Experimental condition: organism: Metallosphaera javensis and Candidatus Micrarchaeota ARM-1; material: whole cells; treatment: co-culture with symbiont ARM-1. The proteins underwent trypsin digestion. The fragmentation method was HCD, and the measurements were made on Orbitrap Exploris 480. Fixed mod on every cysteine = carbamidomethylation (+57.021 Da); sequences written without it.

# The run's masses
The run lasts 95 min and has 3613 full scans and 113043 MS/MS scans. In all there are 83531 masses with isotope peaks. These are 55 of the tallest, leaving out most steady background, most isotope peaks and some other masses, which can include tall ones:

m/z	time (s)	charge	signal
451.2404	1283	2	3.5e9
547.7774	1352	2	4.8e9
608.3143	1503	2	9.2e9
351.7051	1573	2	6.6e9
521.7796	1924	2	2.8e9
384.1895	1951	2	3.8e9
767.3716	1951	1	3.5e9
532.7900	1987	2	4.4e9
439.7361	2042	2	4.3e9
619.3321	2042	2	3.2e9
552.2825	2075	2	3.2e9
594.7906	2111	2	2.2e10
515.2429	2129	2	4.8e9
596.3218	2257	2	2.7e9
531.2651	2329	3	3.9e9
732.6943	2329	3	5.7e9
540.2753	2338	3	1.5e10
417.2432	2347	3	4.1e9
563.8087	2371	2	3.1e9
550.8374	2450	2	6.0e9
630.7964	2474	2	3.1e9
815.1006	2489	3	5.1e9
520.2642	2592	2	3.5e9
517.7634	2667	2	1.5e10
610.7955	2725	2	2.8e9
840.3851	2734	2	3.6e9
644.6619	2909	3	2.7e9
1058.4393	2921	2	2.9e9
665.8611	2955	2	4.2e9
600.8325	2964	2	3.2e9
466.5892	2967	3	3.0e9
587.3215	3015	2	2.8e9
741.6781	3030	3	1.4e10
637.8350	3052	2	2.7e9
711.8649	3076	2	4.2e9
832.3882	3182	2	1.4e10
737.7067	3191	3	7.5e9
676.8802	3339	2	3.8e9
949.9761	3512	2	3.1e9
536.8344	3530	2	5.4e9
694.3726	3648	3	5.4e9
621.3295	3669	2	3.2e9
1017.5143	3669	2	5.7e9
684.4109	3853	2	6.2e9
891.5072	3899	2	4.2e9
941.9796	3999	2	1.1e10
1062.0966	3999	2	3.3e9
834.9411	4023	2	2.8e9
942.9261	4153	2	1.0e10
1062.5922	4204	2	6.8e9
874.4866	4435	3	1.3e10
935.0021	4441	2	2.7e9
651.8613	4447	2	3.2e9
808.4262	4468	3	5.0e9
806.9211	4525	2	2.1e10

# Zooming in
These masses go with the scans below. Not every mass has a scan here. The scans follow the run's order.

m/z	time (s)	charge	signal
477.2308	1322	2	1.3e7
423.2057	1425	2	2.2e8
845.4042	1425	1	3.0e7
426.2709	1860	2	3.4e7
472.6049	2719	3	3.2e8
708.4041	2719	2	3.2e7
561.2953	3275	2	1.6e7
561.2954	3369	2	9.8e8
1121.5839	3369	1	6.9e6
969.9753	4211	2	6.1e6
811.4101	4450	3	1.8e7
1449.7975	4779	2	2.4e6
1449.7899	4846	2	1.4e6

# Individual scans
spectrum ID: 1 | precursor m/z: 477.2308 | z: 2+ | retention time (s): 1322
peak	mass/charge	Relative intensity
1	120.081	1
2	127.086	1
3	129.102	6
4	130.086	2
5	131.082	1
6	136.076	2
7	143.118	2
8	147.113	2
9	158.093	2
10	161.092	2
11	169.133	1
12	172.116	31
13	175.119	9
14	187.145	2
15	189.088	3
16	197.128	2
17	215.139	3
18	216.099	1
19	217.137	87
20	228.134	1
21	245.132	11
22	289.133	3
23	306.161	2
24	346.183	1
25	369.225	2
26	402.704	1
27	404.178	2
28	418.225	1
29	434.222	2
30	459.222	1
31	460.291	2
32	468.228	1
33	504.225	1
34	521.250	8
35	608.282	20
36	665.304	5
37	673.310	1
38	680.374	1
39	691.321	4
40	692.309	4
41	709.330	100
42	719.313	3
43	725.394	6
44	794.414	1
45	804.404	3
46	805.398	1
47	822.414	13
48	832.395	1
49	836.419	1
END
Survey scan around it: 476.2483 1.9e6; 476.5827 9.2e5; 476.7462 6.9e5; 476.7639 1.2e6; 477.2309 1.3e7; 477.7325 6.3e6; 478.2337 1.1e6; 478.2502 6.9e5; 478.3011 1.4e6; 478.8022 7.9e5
Peptide: MITSSQMR
Confidence: confident
Could also be: none
Fragment ions: 175.119 = y1, 306.161 = y2, 434.222 = y3, 521.250 = y4, 608.282 = y5, 709.330 = y6, 822.414 = y7, 245.132 = b2, 346.183 = b3, 158.093 = y1-NH3, 289.133 = y2-NH3, 504.225 = y4-NH3, 691.321 = y6-H2O, 692.309 = y6-NH3, 804.404 = y7-H2O, 402.704 = y7-H2O++, 217.137 = a2, 468.228 = precursor-H2O++, 161.092 = int. TS-CO, 187.145 = int. IT-CO, 189.088 = int. TS, 197.128 = int. IT-H2O, 215.139 = int. IT, 216.099 = int. SQ, 404.178 = int. TSSQ

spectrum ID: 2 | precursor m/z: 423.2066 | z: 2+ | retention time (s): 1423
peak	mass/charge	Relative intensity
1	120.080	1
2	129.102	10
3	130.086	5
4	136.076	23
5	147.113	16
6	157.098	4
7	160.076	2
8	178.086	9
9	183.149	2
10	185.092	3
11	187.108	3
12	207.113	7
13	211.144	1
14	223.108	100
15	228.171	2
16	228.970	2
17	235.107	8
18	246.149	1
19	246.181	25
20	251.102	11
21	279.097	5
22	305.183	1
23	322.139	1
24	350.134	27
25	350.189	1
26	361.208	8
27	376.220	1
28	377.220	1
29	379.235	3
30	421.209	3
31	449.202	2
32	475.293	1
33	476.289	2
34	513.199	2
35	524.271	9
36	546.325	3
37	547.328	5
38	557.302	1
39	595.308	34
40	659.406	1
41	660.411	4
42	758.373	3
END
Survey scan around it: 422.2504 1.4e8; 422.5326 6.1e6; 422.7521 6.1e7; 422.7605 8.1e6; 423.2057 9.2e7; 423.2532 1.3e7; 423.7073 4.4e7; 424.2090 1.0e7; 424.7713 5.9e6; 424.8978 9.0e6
Peptide: SYAYDVK
Confidence: confident
Could also be: none
Fragment ions: 147.113 = y1, 246.181 = y2, 361.208 = y3, 524.271 = y4, 595.308 = y5, 758.373 = y6, 251.102 = b2, 322.139 = b3, 129.102 = y1-H2O, 130.086 = y1-NH3, 228.171 = y2-H2O, 223.108 = a2, 207.113 = int. YA-CO, 235.107 = int. YA, 279.097 = int. YD, 350.134 = int. AYD, 449.202 = int. AYDV, 513.199 = int. YAYD, 136.076 = imm(Y)
Further peaks fit a co-eluting peptide: SPLAVASAK, 2+, precursor 422.25. Ions: 185.092 = b2, 305.183 = y3, 376.220 = y4, 546.325 = y6, 659.406 = y7

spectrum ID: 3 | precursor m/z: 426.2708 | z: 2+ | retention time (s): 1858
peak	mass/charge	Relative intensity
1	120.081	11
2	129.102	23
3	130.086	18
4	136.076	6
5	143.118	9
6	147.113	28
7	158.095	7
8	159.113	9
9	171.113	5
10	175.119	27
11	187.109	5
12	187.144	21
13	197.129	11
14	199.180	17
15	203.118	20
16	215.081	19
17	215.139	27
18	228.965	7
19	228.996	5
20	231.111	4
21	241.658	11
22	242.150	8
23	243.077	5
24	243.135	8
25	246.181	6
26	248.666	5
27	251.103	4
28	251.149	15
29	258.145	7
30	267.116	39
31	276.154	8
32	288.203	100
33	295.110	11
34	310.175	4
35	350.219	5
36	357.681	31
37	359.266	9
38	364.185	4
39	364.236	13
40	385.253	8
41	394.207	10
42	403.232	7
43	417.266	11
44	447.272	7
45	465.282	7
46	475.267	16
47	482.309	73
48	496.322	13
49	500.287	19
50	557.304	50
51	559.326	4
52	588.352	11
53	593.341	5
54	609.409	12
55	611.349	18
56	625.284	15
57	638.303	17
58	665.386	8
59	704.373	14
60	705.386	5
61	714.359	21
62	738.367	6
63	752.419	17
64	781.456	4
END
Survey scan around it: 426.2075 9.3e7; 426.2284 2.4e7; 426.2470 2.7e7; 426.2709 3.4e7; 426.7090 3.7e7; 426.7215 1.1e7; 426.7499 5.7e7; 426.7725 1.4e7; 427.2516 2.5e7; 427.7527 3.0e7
Peptide: ELLHLVK
Confidence: confident
Could also be: none
Fragment ions: 147.113 = y1, 246.181 = y2, 359.266 = y3, 496.322 = y4, 248.666 = y4++, 609.409 = y5, 243.135 = b2, 129.102 = y1-H2O, 130.086 = y1-NH3, 475.267 = b4-H2O, 588.352 = b5-H2O, 215.139 = a2, 417.266 = precursor-H2O++

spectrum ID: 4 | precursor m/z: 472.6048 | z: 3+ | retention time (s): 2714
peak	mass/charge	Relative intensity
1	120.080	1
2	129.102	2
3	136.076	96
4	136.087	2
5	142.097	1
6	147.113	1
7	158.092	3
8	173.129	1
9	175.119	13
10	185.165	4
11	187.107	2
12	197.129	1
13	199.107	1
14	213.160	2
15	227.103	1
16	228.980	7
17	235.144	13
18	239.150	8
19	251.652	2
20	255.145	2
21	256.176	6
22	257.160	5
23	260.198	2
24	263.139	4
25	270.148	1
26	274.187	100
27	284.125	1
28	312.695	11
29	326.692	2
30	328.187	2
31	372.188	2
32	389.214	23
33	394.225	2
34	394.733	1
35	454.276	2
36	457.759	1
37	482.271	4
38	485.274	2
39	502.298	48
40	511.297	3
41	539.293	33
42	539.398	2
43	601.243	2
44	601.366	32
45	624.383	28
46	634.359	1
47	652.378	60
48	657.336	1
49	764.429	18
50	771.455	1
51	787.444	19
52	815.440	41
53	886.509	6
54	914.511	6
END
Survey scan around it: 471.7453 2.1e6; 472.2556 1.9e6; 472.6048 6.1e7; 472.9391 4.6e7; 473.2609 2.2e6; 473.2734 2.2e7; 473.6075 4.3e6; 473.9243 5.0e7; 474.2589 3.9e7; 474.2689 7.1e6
Peptide: VRPEGLYVLDVR
Confidence: confident
Could also be: none
Fragment ions: 175.119 = y1, 274.187 = y2, 389.214 = y3, 502.298 = y4, 251.652 = y4++, 601.366 = y5, 764.429 = y6, 256.176 = b2, 482.271 = b4, 539.293 = b5, 270.148 = b5++, 652.378 = b6, 326.692 = b6++, 815.440 = b7, 914.511 = b8, 457.759 = b8++, 158.092 = y1-NH3, 257.160 = y2-NH3, 372.188 = y3-NH3, 485.274 = y4-NH3, 239.150 = b2-NH3, 120.080 = b2-NH3++, 454.276 = a4, 511.297 = a5, 624.383 = a6, 787.444 = a7, 886.509 = a8, 185.165 = int. VL-CO, 199.107 = int. PE-CO, 213.160 = int. VL, 227.103 = int. PE, 235.144 = int. YV-CO, 263.139 = int. YV, 284.125 = int. PEG, 328.187 = int. VLD, 136.076 = imm(Y)

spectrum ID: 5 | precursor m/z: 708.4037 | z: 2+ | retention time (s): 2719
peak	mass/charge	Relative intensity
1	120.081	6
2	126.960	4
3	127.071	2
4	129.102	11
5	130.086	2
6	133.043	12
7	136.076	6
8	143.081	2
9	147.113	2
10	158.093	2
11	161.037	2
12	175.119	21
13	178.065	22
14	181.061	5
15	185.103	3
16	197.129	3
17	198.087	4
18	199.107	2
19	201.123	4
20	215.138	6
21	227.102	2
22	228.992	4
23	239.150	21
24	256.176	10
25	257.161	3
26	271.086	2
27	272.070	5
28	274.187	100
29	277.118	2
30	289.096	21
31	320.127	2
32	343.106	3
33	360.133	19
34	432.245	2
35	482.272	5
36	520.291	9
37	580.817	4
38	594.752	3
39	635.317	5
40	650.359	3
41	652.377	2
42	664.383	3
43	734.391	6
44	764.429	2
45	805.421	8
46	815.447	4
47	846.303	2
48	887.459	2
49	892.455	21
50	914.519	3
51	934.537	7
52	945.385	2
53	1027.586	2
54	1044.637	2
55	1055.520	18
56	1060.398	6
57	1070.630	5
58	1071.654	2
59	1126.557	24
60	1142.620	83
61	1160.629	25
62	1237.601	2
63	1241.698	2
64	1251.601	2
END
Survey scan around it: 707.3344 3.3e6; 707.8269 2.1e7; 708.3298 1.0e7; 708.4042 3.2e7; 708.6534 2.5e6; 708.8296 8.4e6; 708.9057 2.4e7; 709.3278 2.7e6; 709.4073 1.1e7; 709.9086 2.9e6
The same neutral mass as scan 4, at another charge and at about the same time. Shared peaks include that scan's b2, b4, b6, b7, b8, y1, y2 and y6.
Peptide: VRPEGLYVLDVR
Confidence: confident
Could also be: none
Fragment ions: 175.119 = y1, 274.187 = y2, 764.429 = y6, 934.537 = y8, 1160.629 = y10, 580.817 = y10++, 256.176 = b2, 482.272 = b4, 652.377 = b6, 815.447 = b7, 914.519 = b8, 1027.586 = b9, 1142.620 = b10, 1241.698 = b11, 158.093 = y1-NH3, 257.161 = y2-NH3, 650.359 = y11-NH3++, 239.150 = b2-NH3, 199.107 = int. PE-CO, 227.102 = int. PE, 136.076 = imm(Y)

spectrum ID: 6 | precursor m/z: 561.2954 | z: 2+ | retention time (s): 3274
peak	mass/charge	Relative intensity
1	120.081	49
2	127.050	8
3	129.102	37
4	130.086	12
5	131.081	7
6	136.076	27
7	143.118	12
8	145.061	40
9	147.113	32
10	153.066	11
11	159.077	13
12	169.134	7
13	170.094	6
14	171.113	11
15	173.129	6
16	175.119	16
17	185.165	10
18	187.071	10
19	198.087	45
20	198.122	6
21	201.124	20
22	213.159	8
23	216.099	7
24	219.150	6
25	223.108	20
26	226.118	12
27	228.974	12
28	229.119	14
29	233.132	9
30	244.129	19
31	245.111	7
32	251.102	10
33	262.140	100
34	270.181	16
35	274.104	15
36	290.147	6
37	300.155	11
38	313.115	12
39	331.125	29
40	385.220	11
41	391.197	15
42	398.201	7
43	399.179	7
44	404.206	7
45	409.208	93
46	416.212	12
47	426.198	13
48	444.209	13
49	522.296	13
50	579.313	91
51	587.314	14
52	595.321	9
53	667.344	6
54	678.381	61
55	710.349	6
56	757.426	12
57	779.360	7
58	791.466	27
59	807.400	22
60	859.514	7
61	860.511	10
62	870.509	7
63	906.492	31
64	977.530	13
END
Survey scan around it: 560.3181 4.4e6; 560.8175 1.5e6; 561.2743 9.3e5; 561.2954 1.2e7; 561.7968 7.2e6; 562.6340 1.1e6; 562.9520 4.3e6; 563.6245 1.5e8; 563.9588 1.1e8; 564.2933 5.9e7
Peptide: GSADLVGIFDK
Confidence: confident
Could also be: none
Fragment ions: 147.113 = y1, 262.140 = y2, 409.208 = y3, 522.296 = y4, 579.313 = y5, 678.381 = y6, 791.466 = y7, 906.492 = y8, 977.530 = y9, 145.061 = b2, 216.099 = b3, 331.125 = b4, 444.209 = b5, 129.102 = y1-H2O, 130.086 = y1-NH3, 244.129 = y2-H2O, 245.111 = y2-NH3, 391.197 = y3-H2O, 127.050 = b2-H2O, 198.087 = b3-H2O, 313.115 = b4-H2O, 426.198 = b5-H2O, 416.212 = a5, 131.081 = int. SA-CO, 143.118 = int. GI-CO, 159.077 = int. SA, 171.113 = int. GI, 185.165 = int. LV-CO, 187.071 = int. AD, 201.124 = int. DL-CO, 213.159 = int. LV, 229.119 = int. DL, 270.181 = int. LVG, 274.104 = int. SAD, 300.155 = int. ADL, 120.081 = imm(F)

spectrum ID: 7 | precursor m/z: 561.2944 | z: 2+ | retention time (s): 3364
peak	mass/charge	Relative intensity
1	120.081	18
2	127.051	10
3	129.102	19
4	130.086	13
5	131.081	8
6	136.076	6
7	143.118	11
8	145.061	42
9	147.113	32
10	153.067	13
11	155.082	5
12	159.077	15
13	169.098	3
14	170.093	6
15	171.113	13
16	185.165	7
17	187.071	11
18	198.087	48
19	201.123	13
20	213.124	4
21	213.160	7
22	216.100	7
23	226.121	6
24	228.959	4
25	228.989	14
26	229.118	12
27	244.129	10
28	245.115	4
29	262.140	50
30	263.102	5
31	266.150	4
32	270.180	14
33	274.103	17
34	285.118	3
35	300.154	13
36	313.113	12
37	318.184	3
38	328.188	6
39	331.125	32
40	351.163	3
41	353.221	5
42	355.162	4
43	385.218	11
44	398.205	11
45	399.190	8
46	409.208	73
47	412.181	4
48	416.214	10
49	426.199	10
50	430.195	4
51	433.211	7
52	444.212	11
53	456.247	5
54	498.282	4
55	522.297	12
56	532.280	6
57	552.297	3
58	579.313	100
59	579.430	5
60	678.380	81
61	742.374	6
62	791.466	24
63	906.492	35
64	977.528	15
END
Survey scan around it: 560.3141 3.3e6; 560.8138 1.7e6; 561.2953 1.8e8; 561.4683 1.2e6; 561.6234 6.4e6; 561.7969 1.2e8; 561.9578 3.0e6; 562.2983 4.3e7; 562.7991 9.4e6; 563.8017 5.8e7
The same precursor as scan 6, but 2 min later. Shared peaks include scan 6's y2, y3, y4, y5, y6, y7, y8 and y9.
Peptide: GSADLVGIFDK
Confidence: confident
Could also be: none
Fragment ions: 147.113 = y1, 262.140 = y2, 409.208 = y3, 522.297 = y4, 579.313 = y5, 678.380 = y6, 791.466 = y7, 906.492 = y8, 977.528 = y9, 145.061 = b2, 216.100 = b3, 331.125 = b4, 444.212 = b5, 129.102 = y1-H2O, 130.086 = y1-NH3, 244.129 = y2-H2O, 245.115 = y2-NH3, 127.051 = b2-H2O, 198.087 = b3-H2O, 313.113 = b4-H2O, 426.199 = b5-H2O, 416.214 = a5, 131.081 = int. SA-CO, 143.118 = int. GI-CO, 159.077 = int. SA, 171.113 = int. GI, 185.165 = int. LV-CO, 187.071 = int. AD, 201.123 = int. DL-CO, 213.160 = int. LV, 229.118 = int. DL, 263.102 = int. FD, 270.180 = int. LVG, 274.103 = int. SAD, 300.154 = int. ADL, 318.184 = int. GIF, 328.188 = int. DLV, 433.211 = int. GIFD, 120.081 = imm(F)

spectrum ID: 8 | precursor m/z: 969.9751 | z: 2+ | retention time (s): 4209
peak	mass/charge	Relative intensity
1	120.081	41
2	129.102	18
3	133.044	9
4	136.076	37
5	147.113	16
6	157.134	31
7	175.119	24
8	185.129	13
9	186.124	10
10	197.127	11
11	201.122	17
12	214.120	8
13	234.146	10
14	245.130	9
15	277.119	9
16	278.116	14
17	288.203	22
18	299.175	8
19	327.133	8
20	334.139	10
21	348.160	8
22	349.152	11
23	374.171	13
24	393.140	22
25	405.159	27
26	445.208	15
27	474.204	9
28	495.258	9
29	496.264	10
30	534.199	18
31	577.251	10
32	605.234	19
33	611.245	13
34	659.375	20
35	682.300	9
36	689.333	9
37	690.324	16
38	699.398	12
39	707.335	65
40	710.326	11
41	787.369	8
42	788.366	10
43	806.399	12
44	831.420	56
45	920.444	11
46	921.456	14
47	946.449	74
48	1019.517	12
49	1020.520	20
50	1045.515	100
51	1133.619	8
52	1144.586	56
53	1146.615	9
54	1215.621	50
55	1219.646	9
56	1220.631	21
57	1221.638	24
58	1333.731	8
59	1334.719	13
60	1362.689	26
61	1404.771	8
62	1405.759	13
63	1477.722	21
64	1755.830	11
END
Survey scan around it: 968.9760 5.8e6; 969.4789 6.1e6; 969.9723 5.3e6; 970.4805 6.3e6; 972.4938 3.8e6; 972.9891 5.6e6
Peptide: AIGGYDFAVVDGDEIELR
Confidence: confident
Could also be: none
Fragment ions: 175.119 = y1, 288.203 = y2, 659.375 = y5, 831.420 = y7, 946.449 = y8, 1045.515 = y9, 1144.586 = y10, 1215.621 = y11, 1362.689 = y12, 1477.722 = y13, 185.129 = b2, 299.175 = b4, 157.134 = a2, 278.116 = int. GGY, 334.139 = int. DFA, 393.140 = int. GGYD, 120.081 = imm(F), 136.076 = imm(Y)
Further peaks fit a co-eluting peptide: CPFEAISIVNVPDNFSK, 2+, precursor 968.98. Ions: 147.113 = y1, 234.146 = y2, 405.159 = b3, 495.258 = y4, 534.199 = b4, 707.335 = y6, 920.444 = y8, 1019.517 = y9

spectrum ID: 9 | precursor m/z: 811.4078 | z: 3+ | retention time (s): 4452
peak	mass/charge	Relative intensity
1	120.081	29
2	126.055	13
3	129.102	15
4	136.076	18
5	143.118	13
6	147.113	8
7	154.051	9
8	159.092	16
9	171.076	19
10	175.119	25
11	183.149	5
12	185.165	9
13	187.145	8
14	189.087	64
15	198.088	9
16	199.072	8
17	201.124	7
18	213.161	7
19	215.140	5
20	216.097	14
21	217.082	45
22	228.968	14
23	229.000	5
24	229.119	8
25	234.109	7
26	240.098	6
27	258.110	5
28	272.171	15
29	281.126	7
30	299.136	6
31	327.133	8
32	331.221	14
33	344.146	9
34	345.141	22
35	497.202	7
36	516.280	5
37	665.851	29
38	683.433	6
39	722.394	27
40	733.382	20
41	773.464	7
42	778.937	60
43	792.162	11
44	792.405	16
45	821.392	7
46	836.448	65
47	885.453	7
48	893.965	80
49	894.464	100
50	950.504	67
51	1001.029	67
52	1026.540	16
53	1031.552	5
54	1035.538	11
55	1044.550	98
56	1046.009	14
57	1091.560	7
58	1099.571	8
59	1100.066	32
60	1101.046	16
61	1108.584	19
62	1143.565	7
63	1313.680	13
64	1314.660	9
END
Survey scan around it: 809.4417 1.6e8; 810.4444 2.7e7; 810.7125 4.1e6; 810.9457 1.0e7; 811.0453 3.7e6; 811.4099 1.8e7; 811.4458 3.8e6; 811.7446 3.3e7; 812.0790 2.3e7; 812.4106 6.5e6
Peptide: SEQSTIDDILGLEEESLLERR
Confidence: confident
Could also be: none
Fragment ions: 175.119 = y1, 331.221 = y2, 773.464 = y6, 1031.552 = y8, 516.280 = y8++, 665.851 = y11++, 722.394 = y12++, 778.937 = y13++, 836.448 = y14++, 893.965 = y15++, 950.504 = y16++, 1001.029 = y17++, 1044.550 = y18++, 1108.584 = y19++, 217.082 = b2, 345.141 = b3, 1143.565 = y9-NH3, 1313.680 = y11-NH3, 885.453 = y15-NH3++, 1035.538 = y18-H2O++, 1099.571 = y19-H2O++, 1100.066 = y19-NH3++, 199.072 = b2-H2O, 327.133 = b3-H2O, 189.087 = a2, 187.145 = int. TI-CO, 198.088 = int. QS-H2O, 201.124 = int. SL, 215.140 = int. TI, 216.097 = int. QS, 229.119 = int. ID, 240.098 = int. EQ-H2O, 258.110 = int. EQ, 344.146 = int. IDD, 894.464 = y15++ isotope

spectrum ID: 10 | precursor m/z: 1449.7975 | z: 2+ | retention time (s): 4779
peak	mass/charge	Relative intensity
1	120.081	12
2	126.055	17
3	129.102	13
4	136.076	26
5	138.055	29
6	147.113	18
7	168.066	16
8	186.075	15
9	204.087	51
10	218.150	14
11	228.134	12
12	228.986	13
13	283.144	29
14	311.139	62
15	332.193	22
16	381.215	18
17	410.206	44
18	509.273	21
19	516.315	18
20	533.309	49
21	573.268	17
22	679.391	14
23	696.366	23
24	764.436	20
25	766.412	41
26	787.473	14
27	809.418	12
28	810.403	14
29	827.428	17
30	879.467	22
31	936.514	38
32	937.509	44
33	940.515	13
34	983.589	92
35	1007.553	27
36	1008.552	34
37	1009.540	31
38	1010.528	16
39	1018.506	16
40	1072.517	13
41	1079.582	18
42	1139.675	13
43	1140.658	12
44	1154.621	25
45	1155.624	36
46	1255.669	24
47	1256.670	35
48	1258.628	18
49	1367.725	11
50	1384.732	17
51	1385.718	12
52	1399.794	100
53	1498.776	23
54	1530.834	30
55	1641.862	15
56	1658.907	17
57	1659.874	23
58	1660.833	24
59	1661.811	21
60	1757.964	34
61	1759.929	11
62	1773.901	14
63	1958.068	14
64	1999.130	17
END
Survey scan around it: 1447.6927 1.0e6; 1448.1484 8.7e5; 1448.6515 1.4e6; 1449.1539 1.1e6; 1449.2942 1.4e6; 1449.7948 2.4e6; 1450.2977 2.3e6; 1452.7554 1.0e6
Peptide: NLNGLDSLLSIVQMPYGVPVATVAIGGAK at M+1
Confidence: confident
Could also be: none
Fragment ions: 147.113 = y1, 218.150 = y2, 332.193 = y4, 516.315 = y6, 787.473 = y9, 983.589 = y11, 1139.675 = y13, 1399.794 = y15, 1530.834 = y16, 1658.907 = y17, 1757.964 = y18, 1958.068 = y20, 228.134 = b2, 827.428 = b8, 940.515 = b9, 1498.776 = b14, 129.102 = y1-H2O, 1641.862 = y17-NH3, 809.418 = b8-H2O, 810.403 = b8-NH3, 1009.540 = b10-H2O, 136.076 = imm(Y)

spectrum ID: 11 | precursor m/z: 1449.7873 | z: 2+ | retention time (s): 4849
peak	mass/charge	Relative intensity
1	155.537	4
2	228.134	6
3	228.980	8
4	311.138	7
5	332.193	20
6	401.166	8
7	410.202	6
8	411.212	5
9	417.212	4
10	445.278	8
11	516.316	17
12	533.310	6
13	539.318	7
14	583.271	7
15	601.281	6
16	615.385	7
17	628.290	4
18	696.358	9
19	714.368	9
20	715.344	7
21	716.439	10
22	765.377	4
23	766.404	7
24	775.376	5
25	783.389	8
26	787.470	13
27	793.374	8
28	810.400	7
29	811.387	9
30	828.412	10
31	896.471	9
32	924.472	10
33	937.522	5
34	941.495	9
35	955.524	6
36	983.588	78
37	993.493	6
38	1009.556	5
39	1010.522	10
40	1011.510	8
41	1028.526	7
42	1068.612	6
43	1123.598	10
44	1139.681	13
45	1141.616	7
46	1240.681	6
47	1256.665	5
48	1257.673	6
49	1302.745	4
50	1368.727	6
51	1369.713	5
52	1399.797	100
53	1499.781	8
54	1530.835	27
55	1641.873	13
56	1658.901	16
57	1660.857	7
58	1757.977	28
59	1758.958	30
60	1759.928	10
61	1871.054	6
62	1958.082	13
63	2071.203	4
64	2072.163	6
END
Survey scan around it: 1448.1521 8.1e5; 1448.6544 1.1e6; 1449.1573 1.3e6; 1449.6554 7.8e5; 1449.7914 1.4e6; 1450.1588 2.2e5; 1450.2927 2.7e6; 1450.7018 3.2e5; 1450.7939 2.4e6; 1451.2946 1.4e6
Peptide: NLN(deam)GLDSLLSIVQMPYGVPVATVAIGGAK
Confidence: probable
Could also be: none
Fragment ions: 332.193 = y4, 445.278 = y5, 516.316 = y6, 615.385 = y7, 716.439 = y8, 787.470 = y9, 983.588 = y11, 1139.681 = y13, 1302.745 = y14, 1399.797 = y15, 1530.835 = y16, 1658.901 = y17, 1757.977 = y18, 1871.054 = y19, 1958.082 = y20, 228.134 = b2, 628.290 = b6, 828.412 = b8, 941.495 = b9, 1028.526 = b10, 1141.616 = b11, 1240.681 = b12, 1368.727 = b13, 1499.781 = b14, 1641.873 = y17-NH3, 810.400 = b8-H2O, 811.387 = b8-NH3, 924.472 = b9-NH3, 1010.522 = b10-H2O, 1011.510 = b10-NH3, 1123.598 = b11-H2O, 401.166 = int. N(deam)GLD, 417.212 = int. PYGV, 539.318 = int. PVATVA

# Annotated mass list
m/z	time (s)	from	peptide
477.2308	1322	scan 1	MITSSQMR
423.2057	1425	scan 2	SYAYDVK
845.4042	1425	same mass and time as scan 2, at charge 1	SYAYDVK
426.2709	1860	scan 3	ELLHLVK
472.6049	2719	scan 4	VRPEGLYVLDVR
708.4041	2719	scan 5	VRPEGLYVLDVR
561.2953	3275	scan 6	GSADLVGIFDK
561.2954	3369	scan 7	GSADLVGIFDK
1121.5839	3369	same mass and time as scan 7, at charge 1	GSADLVGIFDK
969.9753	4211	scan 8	AIGGYDFAVVDGDEIELR
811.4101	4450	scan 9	SEQSTIDDILGLEEESLLERR
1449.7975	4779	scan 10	NLNGLDSLLSIVQMPYGVPVATVAIGGAK at M+1
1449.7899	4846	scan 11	NLN(deam)GLDSLLSIVQMPYGVPVATVAIGGAK